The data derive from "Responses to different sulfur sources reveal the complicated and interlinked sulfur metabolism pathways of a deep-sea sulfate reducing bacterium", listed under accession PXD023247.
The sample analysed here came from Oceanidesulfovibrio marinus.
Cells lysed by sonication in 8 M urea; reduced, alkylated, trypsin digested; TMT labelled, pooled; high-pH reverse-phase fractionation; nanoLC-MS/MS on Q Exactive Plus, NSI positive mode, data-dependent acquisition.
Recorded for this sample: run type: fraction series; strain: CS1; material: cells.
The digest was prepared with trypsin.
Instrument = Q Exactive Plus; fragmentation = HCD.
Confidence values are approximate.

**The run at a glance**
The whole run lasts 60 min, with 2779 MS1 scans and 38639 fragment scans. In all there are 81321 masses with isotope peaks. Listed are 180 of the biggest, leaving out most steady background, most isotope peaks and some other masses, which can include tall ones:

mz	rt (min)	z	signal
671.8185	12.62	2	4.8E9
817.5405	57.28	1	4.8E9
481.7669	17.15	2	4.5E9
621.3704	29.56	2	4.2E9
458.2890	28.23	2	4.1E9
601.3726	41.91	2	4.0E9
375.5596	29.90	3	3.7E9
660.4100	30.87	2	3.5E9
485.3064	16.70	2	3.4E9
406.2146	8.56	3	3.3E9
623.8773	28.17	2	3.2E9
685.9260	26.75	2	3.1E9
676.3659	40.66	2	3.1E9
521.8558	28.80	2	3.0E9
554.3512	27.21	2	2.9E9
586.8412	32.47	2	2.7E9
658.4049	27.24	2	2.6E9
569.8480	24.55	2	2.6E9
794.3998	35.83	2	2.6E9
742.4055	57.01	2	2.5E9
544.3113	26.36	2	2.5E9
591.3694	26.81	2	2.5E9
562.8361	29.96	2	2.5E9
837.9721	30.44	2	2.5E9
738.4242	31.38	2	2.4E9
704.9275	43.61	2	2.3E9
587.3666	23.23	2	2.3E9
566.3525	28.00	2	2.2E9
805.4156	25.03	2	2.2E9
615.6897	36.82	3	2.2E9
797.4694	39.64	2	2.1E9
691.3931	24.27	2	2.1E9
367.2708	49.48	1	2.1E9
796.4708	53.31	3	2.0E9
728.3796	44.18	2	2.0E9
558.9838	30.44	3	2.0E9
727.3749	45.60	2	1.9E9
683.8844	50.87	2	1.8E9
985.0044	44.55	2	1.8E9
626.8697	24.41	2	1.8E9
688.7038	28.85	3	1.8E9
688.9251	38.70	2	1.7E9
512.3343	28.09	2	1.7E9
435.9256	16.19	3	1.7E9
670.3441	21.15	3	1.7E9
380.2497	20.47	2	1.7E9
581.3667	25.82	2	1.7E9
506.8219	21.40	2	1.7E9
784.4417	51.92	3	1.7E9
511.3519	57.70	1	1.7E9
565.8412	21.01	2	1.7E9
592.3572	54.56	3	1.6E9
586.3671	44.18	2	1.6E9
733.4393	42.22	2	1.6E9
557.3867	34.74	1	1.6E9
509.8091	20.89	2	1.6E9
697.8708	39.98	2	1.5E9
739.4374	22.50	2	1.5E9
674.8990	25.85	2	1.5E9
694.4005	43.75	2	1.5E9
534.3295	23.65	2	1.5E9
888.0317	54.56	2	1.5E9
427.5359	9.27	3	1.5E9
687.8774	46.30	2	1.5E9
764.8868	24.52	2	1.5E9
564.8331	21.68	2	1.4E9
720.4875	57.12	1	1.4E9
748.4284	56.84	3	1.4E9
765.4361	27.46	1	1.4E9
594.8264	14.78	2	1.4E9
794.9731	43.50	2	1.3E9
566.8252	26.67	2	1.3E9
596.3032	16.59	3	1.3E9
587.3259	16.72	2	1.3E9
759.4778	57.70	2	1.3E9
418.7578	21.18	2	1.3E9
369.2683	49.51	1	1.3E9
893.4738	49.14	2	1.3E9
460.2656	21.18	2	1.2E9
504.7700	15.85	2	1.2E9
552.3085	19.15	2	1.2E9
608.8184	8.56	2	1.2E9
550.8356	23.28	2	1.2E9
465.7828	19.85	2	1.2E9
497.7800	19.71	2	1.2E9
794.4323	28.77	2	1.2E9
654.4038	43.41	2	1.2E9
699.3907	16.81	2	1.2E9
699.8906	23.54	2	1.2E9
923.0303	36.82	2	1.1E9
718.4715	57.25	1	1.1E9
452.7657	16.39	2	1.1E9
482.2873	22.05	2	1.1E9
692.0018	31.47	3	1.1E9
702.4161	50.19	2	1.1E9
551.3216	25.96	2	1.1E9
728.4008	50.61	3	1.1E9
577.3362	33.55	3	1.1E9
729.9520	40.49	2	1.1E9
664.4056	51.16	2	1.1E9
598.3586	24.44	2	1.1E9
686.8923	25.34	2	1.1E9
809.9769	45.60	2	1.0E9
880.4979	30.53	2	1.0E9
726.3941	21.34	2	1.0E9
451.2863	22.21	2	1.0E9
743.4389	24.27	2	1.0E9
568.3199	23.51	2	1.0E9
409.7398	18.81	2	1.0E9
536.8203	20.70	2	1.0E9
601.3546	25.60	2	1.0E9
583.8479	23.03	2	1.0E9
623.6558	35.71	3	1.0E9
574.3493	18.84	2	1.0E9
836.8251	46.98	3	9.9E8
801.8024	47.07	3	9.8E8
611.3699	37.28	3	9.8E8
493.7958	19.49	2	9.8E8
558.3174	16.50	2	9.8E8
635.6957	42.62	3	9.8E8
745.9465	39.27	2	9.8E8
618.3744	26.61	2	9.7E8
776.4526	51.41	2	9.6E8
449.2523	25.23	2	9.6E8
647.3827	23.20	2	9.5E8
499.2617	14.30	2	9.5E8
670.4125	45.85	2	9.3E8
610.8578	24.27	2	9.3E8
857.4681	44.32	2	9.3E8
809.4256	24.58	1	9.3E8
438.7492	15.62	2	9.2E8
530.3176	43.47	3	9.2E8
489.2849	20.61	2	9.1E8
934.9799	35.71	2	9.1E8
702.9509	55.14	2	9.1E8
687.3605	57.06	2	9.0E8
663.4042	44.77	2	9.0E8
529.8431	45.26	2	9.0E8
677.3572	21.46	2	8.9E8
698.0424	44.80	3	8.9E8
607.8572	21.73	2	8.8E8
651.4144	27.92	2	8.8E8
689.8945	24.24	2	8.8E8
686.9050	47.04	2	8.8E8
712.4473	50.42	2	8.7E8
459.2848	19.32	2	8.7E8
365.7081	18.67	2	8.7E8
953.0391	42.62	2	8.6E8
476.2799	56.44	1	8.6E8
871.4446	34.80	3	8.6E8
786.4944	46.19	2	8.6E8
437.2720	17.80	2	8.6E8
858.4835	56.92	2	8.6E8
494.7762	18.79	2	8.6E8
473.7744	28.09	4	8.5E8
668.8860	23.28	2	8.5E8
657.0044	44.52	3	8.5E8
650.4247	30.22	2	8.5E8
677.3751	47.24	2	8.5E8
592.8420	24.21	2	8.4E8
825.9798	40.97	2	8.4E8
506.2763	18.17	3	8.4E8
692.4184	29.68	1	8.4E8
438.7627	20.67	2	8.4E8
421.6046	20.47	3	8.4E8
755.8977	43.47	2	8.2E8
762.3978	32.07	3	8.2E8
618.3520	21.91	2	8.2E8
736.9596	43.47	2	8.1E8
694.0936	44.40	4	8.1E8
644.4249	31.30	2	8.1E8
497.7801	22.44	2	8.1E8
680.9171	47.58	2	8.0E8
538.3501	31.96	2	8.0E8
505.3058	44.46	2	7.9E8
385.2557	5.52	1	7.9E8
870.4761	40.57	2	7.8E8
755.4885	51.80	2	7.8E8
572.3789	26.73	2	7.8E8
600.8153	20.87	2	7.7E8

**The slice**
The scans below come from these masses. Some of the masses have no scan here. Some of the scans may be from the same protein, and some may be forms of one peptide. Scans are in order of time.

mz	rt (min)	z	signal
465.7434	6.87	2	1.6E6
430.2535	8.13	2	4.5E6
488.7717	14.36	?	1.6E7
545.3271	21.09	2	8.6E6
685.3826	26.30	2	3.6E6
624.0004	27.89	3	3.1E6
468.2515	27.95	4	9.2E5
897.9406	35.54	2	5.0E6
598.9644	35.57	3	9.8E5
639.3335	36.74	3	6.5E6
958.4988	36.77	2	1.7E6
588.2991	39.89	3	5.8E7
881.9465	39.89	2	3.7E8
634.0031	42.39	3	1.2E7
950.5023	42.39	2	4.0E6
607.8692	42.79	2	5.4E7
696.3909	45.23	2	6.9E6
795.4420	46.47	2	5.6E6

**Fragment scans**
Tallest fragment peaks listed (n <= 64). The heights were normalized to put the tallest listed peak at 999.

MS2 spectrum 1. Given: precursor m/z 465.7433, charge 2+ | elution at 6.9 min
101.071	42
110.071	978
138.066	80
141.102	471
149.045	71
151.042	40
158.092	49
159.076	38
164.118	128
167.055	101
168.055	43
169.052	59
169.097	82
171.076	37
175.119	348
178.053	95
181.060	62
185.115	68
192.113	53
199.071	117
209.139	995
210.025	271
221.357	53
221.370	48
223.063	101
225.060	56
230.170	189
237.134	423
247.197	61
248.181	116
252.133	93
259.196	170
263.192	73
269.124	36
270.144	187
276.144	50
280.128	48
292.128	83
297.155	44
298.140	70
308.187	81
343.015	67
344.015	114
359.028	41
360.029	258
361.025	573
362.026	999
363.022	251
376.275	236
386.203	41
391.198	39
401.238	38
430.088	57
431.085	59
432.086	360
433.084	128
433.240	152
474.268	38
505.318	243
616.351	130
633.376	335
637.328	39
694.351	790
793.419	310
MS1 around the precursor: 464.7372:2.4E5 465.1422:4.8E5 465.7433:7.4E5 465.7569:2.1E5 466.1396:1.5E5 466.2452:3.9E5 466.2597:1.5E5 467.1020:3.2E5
Fragment annotation:
- 209.139: a2
- 110.071: immonium H
- 694.351: y6
- 237.134: b2
- 175.119: y1
- 793.419: y7
- 292.128: internal-GYA
- 276.144: b3-H2O
- 158.092: y1-NH3
- 386.203: y3-NH3
- 637.328: y5
- 391.198: internal-VGYA
- 474.268: y4
Peptide: HVGYAVER, 0.99
From: WD40 repeat domain-containing protein (DQK91_09075, A0A6P1ZGB4)

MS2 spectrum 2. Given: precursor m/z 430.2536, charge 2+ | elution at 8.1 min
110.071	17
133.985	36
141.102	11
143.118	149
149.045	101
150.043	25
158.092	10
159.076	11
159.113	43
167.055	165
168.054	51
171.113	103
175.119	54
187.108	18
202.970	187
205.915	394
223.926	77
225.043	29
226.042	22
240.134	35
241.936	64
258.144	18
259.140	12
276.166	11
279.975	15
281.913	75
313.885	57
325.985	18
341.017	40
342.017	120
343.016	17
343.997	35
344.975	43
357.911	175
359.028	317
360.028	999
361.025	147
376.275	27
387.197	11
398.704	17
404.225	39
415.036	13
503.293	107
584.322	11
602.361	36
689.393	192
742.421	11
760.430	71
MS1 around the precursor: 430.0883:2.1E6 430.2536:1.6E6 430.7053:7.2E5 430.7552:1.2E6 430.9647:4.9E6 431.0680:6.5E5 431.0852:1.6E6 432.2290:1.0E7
Fragment annotation:
- 689.393: y6
- 143.118: a2
- 503.293: y4
- 171.113: b2
- 760.430: y7
- 175.119: y1
- 404.225: y3
- 602.361: y5
- 240.134: b3-H2O
- 258.144: b3
- 259.140: y2-NH3
- 387.197: y3-NH3
- 742.421: y7-H2O
- 276.166: y2
- 158.092: y1-NH3
Peptide: VASVVQTR, 0.99
From: WD40 repeat domain-containing protein (DQK91_09075, A0A6P1ZGB4)

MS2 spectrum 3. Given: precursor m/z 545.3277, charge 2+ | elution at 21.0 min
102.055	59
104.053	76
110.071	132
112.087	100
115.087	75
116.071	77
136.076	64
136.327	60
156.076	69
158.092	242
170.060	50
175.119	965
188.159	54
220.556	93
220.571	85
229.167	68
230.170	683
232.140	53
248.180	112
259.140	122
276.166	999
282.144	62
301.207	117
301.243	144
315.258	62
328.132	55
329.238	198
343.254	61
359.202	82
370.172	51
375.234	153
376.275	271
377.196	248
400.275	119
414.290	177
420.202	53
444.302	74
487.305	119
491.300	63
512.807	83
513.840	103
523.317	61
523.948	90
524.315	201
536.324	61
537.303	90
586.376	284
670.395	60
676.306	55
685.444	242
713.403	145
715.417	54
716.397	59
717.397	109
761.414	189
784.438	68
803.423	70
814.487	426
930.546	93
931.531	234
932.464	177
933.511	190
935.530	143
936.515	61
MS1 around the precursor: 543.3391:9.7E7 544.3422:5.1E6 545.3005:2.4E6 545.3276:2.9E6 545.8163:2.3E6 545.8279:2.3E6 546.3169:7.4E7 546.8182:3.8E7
Fragment annotation:
- 276.166: y2
- 175.119: y1
- 230.170: intact tag
- 814.487: b6
- 586.376: b4
- 158.092: y1-NH3
- 685.444: b5
- 329.238: b1
- 761.414: y7
- 301.243: a1
- 259.140: y2-NH3
- 487.305: b3
- 400.275: b2
- 112.087: immonium R-NH3
- 536.324: precursor-H2O^2
Peptide: [+229.1629]-VASVVQ[+0.9840]TR, 0.99
From: WD40 repeat domain-containing protein (DQK91_09075, A0A6P1ZGB4)

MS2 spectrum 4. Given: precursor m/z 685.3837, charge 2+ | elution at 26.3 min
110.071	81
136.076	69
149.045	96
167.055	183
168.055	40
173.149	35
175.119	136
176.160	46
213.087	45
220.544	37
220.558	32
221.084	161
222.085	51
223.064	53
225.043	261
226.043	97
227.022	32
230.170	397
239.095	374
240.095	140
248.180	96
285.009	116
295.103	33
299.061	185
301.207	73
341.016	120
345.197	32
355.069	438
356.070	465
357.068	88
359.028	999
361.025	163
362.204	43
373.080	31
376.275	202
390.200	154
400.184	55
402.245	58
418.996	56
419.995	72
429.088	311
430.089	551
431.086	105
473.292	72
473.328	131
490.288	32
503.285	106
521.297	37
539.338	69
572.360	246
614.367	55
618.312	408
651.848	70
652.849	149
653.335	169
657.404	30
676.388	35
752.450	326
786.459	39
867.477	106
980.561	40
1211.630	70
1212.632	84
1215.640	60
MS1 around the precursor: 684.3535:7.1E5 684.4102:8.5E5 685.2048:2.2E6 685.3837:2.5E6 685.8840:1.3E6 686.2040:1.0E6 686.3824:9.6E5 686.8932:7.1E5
Fragment annotation:
- 618.312: b3
- 230.170: intact tag
- 752.450: y5
- 376.275: y1
- 390.200: b1
- 867.477: y6
- 503.285: b2
- 539.338: y2
- 136.076: immonium Y
- 362.204: a1
- 980.561: y7
Peptide: [+229.1629]-C[+57.0215]LDGGVYK[+229.1629], 0.99
From: WD40 repeat domain-containing protein (DQK91_09075, A0A6P1ZGB4)

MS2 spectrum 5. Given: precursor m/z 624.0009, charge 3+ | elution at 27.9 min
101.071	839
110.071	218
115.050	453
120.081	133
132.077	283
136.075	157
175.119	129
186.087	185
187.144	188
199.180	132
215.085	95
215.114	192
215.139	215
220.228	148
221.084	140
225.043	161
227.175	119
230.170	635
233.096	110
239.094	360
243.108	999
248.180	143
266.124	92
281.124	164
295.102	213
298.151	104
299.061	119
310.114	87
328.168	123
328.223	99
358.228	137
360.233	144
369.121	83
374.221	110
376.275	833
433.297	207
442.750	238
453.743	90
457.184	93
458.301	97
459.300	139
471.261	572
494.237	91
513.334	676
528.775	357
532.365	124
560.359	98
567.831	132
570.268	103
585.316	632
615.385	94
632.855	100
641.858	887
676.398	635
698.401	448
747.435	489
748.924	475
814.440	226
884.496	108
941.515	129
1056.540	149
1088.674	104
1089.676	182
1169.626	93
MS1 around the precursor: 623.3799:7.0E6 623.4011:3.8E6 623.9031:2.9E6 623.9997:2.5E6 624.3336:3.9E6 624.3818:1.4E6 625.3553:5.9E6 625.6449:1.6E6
Fragment annotation:
- 243.108: b3
- 641.858: y9^2
- 101.071: immonium Q
- 376.275: y1
- 513.334: y2
- 230.170: intact tag
- 676.398: y3
- 585.316: y8^2
- 471.261: y6^2
- 747.435: y4
- 748.924: y11^2
- 115.050: b2
- 698.401: y10^2
- 528.775: y7^2
- 442.750: y5^2
- 110.071: immonium H
- 215.139: internal-TI
- 215.114: a3
- 187.144: internal-TI-CO
- 186.087: internal-GQ
- 136.075: immonium Y
- 1056.540: y7
- 199.180: internal-II-CO
- 941.515: y6
- 227.175: internal-II
- 374.221: y4^2
- 233.096: internal-MT
- 884.496: y5
- 570.268: b6-H2O
- 632.855: y9-H2O^2
- 328.223: internal-TII
- 215.085: internal-MT-H2O
- 457.184: b5-H2O
- 1169.626: y8
- 266.124: internal-GHA
- 310.114: internal-DGH
Peptide: GGQMTIILDGHAYHK[+229.1629], 0.99
From: WD40 repeat domain-containing protein (DQK91_09075, A0A6P1ZGB4)

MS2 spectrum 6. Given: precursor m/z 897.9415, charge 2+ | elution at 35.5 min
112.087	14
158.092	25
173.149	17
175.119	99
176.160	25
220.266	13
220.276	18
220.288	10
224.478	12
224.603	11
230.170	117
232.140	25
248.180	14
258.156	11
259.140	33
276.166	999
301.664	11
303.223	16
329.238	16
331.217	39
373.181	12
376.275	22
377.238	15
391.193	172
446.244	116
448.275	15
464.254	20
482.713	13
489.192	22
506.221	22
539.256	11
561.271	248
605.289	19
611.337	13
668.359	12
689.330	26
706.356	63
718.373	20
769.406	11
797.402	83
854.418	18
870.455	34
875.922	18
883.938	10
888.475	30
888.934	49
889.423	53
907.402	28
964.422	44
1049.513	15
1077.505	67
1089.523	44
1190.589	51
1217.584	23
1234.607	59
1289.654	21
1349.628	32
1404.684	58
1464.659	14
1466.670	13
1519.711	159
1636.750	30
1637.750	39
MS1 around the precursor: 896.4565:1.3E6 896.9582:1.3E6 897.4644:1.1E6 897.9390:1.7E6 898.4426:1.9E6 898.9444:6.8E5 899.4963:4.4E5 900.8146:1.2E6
Fragment annotation:
- 276.166: y2
- 561.271: b3
- 391.193: y3
- 1519.711: b11
- 230.170: intact tag
- 446.244: b2
- 175.119: y1
- 1077.505: b7
- 1234.607: y10
- 1404.684: b10
- 889.423: precursor-NH3^2
- 1190.589: b8
- 888.934: precursor-H2O^2
- 964.422: b6
- 1089.523: y9-NH3
- 331.217: b1
- 259.140: y2-NH3
- 1349.628: y11
- 888.475: y8
- 907.402: b5
- 689.330: b4
- 158.092: y1-NH3
- 1217.584: y10-NH3
- 489.192: y4-NH3
- 506.221: y4
- 1289.654: b9
- 718.373: y6
- 605.289: y5
- 303.223: a1
- 1049.513: a7
- 1464.659: y12
- 112.087: immonium R-NH3
- 373.181: y3-H2O
- 258.156: y2-H2O
Peptide: [+229.1629]-TDDQW[+31.9898]GIIVDDTR, 0.90
From: WD40 repeat domain-containing protein (DQK91_09075, A0A6P1ZGB4)

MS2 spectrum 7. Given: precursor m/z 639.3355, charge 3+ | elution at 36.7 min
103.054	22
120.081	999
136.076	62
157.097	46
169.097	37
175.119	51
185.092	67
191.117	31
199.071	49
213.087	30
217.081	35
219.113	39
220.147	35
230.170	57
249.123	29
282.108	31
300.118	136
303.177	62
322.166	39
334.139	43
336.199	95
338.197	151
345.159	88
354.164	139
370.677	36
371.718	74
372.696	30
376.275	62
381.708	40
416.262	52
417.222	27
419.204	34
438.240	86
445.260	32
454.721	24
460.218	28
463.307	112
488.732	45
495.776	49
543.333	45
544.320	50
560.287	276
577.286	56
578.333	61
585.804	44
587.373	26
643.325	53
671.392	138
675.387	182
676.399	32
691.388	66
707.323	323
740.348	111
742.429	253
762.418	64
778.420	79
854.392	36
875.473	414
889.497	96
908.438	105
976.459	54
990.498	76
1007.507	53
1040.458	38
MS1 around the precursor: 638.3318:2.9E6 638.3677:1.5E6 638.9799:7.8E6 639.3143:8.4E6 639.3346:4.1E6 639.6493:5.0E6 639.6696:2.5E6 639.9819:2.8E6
Fragment annotation:
- 120.081: immonium F
- 675.387: y4
- 338.197: y4^2
- 300.118: internal-SPD
- 463.307: y2
- 740.348: b4
- 908.438: b6
- 762.418: y5
- 376.275: y1
- 136.076: immonium Y
- 578.333: y3
- 230.170: intact tag
- 577.286: b3
- 1007.507: b7
- 495.776: y7-H2O^2
- 282.108: internal-SPD-H2O
Peptide: [+229.1629]-EM[+15.9949]AYPAVFSPDSK[+229.1629], 0.99
From: WD40 repeat domain-containing protein (DQK91_09075, A0A6P1ZGB4)

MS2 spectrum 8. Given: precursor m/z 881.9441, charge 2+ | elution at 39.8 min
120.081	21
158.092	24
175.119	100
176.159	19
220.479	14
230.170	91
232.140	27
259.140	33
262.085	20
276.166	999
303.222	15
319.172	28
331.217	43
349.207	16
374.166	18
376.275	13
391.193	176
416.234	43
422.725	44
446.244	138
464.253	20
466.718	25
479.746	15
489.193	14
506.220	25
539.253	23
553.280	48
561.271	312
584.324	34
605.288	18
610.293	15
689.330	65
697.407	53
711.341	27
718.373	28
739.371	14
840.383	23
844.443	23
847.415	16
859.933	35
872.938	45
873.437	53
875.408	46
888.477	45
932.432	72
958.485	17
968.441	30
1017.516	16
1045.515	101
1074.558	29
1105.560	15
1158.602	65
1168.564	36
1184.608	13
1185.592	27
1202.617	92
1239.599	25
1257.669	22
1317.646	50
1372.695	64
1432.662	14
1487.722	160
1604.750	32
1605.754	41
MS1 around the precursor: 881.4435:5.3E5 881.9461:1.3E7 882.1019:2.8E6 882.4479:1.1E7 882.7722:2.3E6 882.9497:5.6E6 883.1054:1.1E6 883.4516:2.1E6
Against scan 6, this peptide measures about 31.99 Da lighter. Shared peaks include that scan's b4, y1, y2, y3, y4, y5, y6 and y8. Moved by the same mass: scan 6's b5 to 875.408, b6 to 932.432, b7 to 1045.515, b8 to 1158.602, b9 to 1257.669.
Fragment annotation:
- 276.166: y2
- 561.271: b3
- 391.193: y3
- 1487.722: b11
- 446.244: b2
- 1045.515: b7
- 175.119: y1
- 1202.617: y10
- 230.170: intact tag
- 932.432: b6
- 1158.602: b8
- 689.330: b4
- 1372.695: b10
- 873.437: precursor-NH3^2
- 1317.646: y11
- 875.408: b5
- 888.477: y8
- 872.938: precursor-H2O^2
- 416.234: y7^2
- 331.217: b1
- 259.140: y2-NH3
- 1074.558: y9
- 718.373: y6
- 1185.592: y10-NH3
- 506.220: y4
- 158.092: y1-NH3
- 1257.669: b9
- 374.166: y3-NH3
- 605.288: y5
- 1017.516: a7
- 847.415: a5
- 303.222: a1
- 1432.662: y12
- 489.193: y4-NH3
- 1184.608: y10-H2O
Peptide: [+229.1629]-TDDQWGIIVDDTR, 0.99
From: WD40 repeat domain-containing protein (DQK91_09075, A0A6P1ZGB4)

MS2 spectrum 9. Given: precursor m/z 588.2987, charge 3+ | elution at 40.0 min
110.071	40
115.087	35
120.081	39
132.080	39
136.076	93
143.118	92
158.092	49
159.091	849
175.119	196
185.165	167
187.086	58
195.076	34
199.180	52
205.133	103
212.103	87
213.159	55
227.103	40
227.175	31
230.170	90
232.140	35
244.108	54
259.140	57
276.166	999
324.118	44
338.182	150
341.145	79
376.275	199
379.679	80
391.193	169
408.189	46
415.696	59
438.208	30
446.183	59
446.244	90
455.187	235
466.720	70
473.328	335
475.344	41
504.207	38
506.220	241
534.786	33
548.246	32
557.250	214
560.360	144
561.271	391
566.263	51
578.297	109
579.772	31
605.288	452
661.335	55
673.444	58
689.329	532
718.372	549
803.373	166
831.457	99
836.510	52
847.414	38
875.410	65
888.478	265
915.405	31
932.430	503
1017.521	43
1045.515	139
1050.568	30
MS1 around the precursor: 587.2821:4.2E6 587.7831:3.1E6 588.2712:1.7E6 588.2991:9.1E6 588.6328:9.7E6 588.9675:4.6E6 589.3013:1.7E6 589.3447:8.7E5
The same neutral mass as scan 8, at another charge and at about the same time. Recurring here: that scan's b7, y1, y2, y3, y4, y5, y6 and y8.
Fragment annotation:
- 276.166: y2
- 159.091: immonium W
- 718.372: y6
- 689.329: b4
- 932.430: b6
- 605.288: y5
- 561.271: b3
- 888.478: y8
- 506.220: y4
- 175.119: y1
- 391.193: y3
- 185.165: internal-IV-CO
- 1045.515: b7
- 831.457: y7
- 230.170: intact tag
- 446.244: b2
- 875.410: b5
- 259.140: y2-NH3
- 213.159: internal-IV
- 661.335: a4
- 244.108: internal-WG
- 199.180: internal-II-CO
- 158.092: y1-NH3
- 1017.521: a7
- 847.414: a5
- 227.175: internal-II
- 915.405: b6-NH3
Peptide: [+229.1629]-TDDQWGIIVDDTR, 0.99
From: WD40 repeat domain-containing protein (DQK91_09075, A0A6P1ZGB4)

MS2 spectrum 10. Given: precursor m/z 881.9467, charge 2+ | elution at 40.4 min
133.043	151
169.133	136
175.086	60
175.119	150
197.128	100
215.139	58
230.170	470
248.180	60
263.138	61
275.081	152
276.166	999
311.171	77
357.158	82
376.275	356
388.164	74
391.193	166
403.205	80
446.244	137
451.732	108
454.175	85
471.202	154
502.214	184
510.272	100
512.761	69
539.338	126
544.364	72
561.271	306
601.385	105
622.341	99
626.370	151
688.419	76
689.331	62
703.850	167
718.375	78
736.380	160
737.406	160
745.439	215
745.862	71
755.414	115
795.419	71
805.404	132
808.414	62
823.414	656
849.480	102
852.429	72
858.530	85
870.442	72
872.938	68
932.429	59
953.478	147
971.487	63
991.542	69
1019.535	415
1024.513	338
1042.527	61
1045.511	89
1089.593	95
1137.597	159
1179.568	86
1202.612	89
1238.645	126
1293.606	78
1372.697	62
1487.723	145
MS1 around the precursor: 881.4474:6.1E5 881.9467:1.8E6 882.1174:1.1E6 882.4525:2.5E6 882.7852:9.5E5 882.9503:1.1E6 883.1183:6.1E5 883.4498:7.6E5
The same neutral mass as scan 9, at another charge and at about the same time. Shared peaks include scan 9's b3, b4, b6, b7, y1, y2, y3 and y6.
Fragment annotation:
- 276.166: y2
- 230.170: intact tag
- 561.271: b3
- 391.193: y3
- 175.119: y1
- 1487.723: b11
- 446.244: b2
- 1202.612: y10
- 1045.511: b7
- 718.375: y6
- 872.938: precursor-H2O^2
- 1372.697: b10
- 689.331: b4
- 932.429: b6
Peptide: [+229.1629]-TDDQWGIIVDDTR, 0.99
From: WD40 repeat domain-containing protein (DQK91_09075, A0A6P1ZGB4)

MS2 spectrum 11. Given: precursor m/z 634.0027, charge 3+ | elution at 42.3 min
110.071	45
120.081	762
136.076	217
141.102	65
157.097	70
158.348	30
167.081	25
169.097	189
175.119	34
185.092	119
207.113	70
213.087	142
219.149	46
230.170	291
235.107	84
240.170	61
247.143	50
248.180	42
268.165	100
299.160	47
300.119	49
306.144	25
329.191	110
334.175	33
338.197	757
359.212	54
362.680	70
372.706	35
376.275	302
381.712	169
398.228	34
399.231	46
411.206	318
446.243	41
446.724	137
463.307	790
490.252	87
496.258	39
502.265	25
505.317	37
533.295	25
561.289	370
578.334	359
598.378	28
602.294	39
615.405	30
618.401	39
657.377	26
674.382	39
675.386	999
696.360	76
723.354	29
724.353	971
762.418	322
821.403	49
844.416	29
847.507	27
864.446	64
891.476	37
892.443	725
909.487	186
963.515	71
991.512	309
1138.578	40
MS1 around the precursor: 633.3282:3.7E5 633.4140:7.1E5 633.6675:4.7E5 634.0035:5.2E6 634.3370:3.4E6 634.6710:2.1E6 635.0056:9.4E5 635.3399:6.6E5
Relative to scan 7, this peptide measures about 16.00 Da lighter. The peaks in common include scan 7's y1, y2, y3, y4, y4^2 and y5. Shifted by that mass: scan 7's b3 to 561.289, b4 to 724.353, b6 to 892.443, b7 to 991.512.
Fragment annotation:
- 675.386: y4
- 724.353: b4
- 463.307: y2
- 120.081: immonium F
- 338.197: y4^2
- 892.443: b6
- 561.289: b3
- 578.334: y3
- 762.418: y5
- 991.512: b7
- 376.275: y1
- 230.170: intact tag
- 136.076: immonium Y
- 169.097: internal-PA
- 909.487: y6
- 381.712: y5^2
- 213.087: internal-PD
- 185.092: internal-SP
- 329.191: y4-H2O^2
- 268.165: internal-PAV
- 490.252: b2
- 235.107: internal-AY
- 696.360: a4
- 963.515: a7
- 207.113: internal-AY-CO
- 157.097: internal-SP-CO
- 141.102: internal-PA-CO
- 864.446: a6
- 359.212: b1
- 247.143: internal-VF
- 821.403: b5
- 300.119: internal-SPD
- 219.149: internal-VF-CO
- 446.243: y6-H2O^2
- 1138.578: b8
- 891.476: y6-H2O
- 372.706: y5-H2O^2
- 334.175: internal-VFS
- 657.377: y4-H2O
- 167.081: internal-SP-H2O
- 502.265: internal-PAVFS
- 533.295: a3
Peptide: [+229.1629]-EMAYPAVFSPDSK[+229.1629], 0.99
From: WD40 repeat domain-containing protein (DQK91_09075, A0A6P1ZGB4)

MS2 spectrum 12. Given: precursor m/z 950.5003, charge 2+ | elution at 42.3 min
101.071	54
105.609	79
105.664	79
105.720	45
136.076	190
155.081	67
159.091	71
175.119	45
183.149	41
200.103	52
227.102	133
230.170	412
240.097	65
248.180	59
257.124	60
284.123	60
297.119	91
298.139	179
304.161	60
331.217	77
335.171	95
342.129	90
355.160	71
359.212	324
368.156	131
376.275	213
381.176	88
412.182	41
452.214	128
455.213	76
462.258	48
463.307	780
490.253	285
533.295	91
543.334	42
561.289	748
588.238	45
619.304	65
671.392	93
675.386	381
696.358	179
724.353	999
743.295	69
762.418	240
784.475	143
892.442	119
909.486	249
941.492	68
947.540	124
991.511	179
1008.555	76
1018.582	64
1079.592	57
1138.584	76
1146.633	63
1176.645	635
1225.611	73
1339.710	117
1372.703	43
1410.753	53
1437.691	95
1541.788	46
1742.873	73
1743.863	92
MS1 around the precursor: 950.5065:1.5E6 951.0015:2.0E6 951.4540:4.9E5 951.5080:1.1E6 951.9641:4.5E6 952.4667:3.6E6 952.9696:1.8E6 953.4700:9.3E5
The same neutral mass as scan 11, in a different charge state and at about the same time. Recurring here: that scan's b6, b7, b8, y1, y2, y4, y5 and y6.
Fragment annotation:
- 724.353: b4
- 463.307: y2
- 561.289: b3
- 1176.645: y9
- 230.170: intact tag
- 675.386: y4
- 359.212: b1
- 490.253: b2
- 909.486: y6
- 762.418: y5
- 376.275: y1
- 136.076: immonium Y
- 696.358: a4
- 991.511: b7
- 892.442: b6
- 1339.710: y10
- 1437.691: b11
- 533.295: a3
- 331.217: a1
- 1138.584: b8
- 1008.555: y7
- 1225.611: b9
- 941.492: precursor-H2O^2
- 1079.592: y8
- 1410.753: y11
- 462.258: a2
- 1541.788: y12
Peptide: [+229.1629]-EMAYPAVFSPDSK[+229.1629], 0.99
From: WD40 repeat domain-containing protein (DQK91_09075, A0A6P1ZGB4)

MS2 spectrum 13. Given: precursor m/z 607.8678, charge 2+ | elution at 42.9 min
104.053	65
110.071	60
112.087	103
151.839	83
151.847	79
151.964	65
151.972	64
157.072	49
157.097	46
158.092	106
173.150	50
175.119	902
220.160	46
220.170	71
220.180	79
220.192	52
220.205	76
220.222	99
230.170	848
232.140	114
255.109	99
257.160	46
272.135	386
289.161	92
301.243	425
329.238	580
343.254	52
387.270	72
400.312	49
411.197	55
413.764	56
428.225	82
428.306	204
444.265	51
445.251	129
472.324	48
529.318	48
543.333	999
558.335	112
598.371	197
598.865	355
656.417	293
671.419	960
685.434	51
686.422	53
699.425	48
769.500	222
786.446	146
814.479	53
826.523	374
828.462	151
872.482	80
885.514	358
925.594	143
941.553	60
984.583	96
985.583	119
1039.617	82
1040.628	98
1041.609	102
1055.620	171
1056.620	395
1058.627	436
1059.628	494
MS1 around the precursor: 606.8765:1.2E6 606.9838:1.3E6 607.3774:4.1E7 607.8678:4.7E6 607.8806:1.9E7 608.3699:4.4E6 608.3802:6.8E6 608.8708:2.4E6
Fragment annotation:
- 175.119: y1
- 230.170: intact tag
- 598.865: precursor-H2O^2
- 828.462: b6
- 158.092: y1-NH3
- 112.087: immonium R-NH3
- 1040.628: b8
- 428.225: y8-NH3^2
- 872.482: y8
- 387.270: y3
- 941.553: b7
- 686.422: y6
- 343.254: b1
- 699.425: b5
- 529.318: b3
- 257.160: y2-NH3
Peptide: [+229.1629]-LGEVAELVR, 0.98
From: Precorrin-4 C(11)-methyltransferase (cobM, A0ABX6NFC4)

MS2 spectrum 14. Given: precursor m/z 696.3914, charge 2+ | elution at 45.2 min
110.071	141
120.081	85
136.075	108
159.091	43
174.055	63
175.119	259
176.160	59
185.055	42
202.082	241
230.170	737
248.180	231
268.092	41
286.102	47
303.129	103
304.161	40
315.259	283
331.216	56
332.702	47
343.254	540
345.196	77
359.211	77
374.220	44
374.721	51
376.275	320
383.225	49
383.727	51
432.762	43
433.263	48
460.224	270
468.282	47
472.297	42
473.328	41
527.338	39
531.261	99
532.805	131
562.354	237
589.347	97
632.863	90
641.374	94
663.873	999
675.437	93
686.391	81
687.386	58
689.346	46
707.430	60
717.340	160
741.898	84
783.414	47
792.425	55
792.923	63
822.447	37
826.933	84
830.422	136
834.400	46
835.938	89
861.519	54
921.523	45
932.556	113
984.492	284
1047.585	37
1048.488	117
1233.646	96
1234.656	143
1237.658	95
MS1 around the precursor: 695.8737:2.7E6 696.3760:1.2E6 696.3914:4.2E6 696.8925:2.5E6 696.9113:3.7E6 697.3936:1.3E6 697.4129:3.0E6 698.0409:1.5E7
Fragment annotation:
- 230.170: intact tag
- 376.275: y1
- 460.224: b2
- 562.354: y2
- 717.340: b4
- 830.422: b5
- 932.556: y5
- 531.261: b3
- 675.437: y3
- 345.196: b1
- 687.386: precursor-H2O^2
- 861.519: y4
- 689.346: a4
- 159.091: immonium W
- 1047.585: y6
Peptide: [+229.1629]-DDAWIWK[+229.1629], 0.99
From: WD40 repeat domain-containing protein (DQK91_09075, A0A6P1ZGB4)

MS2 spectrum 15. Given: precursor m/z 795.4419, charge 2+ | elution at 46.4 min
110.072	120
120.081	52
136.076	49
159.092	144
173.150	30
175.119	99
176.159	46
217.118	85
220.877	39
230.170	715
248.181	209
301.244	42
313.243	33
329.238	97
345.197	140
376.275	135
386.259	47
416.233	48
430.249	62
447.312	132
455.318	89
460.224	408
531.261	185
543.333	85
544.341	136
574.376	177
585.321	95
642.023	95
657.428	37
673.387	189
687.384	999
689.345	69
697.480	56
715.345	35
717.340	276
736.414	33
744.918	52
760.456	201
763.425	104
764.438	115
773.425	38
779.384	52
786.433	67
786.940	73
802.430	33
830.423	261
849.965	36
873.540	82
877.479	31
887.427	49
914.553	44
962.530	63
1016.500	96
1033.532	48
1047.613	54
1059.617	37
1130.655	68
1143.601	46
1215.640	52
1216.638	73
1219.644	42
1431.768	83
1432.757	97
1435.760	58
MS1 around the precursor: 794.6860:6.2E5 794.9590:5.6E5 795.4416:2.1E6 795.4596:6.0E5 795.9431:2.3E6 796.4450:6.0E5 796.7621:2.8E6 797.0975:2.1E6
Against scan 14, the neutral mass is about 198.10 Da heavier. The peaks in common include scan 14's b1, b2, b3, b4 and b5. Shifted by that mass: scan 14's y1 to 574.376 (y3 here), y2 to 760.456 (y4 here), y3 to 873.540 (y5 here), y4 to 1059.617 (y6 here), y5 to 1130.655 (y7 here).
Fragment annotation:
- 687.384: b7^2
- 230.170: intact tag
- 460.224: b2
- 717.340: b4
- 830.423: b5
- 760.456: y4
- 531.261: b3
- 574.376: y3
- 159.092: immonium W
- 345.197: b1
- 544.341: internal-WK[+229.1629]
- 1016.500: b6
- 455.318: internal-K[+229.1629]P
- 217.118: y2
- 873.540: y5
- 786.940: precursor-H2O^2 13C
- 689.345: a4
- 1130.655: y7
- 786.433: precursor-H2O^2
- 657.428: internal-IWK[+229.1629]
- 1059.617: y6
- 802.430: a5
Peptide: [+229.1629]-DDAWIWK[+229.1629]PT, 0.99
From: WD40 repeat domain-containing protein (DQK91_09075, A0A6P1ZGB4)

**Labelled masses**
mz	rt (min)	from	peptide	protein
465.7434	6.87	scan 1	HVGYAVER	WD40 repeat domain-containing protein (A0A6P1ZGB4)
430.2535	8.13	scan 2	VASVVQTR	WD40 repeat domain-containing protein (A0A6P1ZGB4)
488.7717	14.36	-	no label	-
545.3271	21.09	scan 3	[+229.1629]-VASVVQ[+0.9840]TR	WD40 repeat domain-containing protein (A0A6P1ZGB4)
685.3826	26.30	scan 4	[+229.1629]-C[+57.0215]LDGGVYK[+229.1629]	WD40 repeat domain-containing protein (A0A6P1ZGB4)
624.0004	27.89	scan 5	GGQMTIILDGHAYHK[+229.1629]	WD40 repeat domain-containing protein (A0A6P1ZGB4)
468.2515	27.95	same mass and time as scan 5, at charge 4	GGQMTIILDGHAYHK[+229.1629]	WD40 repeat domain-containing protein (A0A6P1ZGB4)
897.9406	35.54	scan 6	[+229.1629]-TDDQW[+31.9898]GIIVDDTR	WD40 repeat domain-containing protein (A0A6P1ZGB4)
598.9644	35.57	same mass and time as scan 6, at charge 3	[+229.1629]-TDDQW[+31.9898]GIIVDDTR	WD40 repeat domain-containing protein (A0A6P1ZGB4)
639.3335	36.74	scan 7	[+229.1629]-EM[+15.9949]AYPAVFSPDSK[+229.1629]	WD40 repeat domain-containing protein (A0A6P1ZGB4)
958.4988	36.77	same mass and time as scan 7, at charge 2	[+229.1629]-EM[+15.9949]AYPAVFSPDSK[+229.1629]	WD40 repeat domain-containing protein (A0A6P1ZGB4)
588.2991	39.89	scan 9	[+229.1629]-TDDQWGIIVDDTR	WD40 repeat domain-containing protein (A0A6P1ZGB4)
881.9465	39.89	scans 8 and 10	[+229.1629]-TDDQWGIIVDDTR	WD40 repeat domain-containing protein (A0A6P1ZGB4)
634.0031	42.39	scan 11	[+229.1629]-EMAYPAVFSPDSK[+229.1629]	WD40 repeat domain-containing protein (A0A6P1ZGB4)
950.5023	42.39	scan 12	[+229.1629]-EMAYPAVFSPDSK[+229.1629]	WD40 repeat domain-containing protein (A0A6P1ZGB4)
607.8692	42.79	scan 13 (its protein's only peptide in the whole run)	[+229.1629]-LGEVAELVR	cobM (rests on one peptide)
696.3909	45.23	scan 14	[+229.1629]-DDAWIWK[+229.1629]	WD40 repeat domain-containing protein (A0A6P1ZGB4)
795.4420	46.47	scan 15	[+229.1629]-DDAWIWK[+229.1629]PT	WD40 repeat domain-containing protein (A0A6P1ZGB4)

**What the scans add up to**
- Scans 1, 2, 3, 4, 5, 6, 7, 8, 9, 10, 11, 12, 14 and 15: 8 peptides of WD40 repeat domain-containing protein (DQK91_09075, A0A6P1ZGB4). These scans cover residues 158-165, 262-270, 332-344, 350-370, 372-386 and 407-414 of its 423 residues.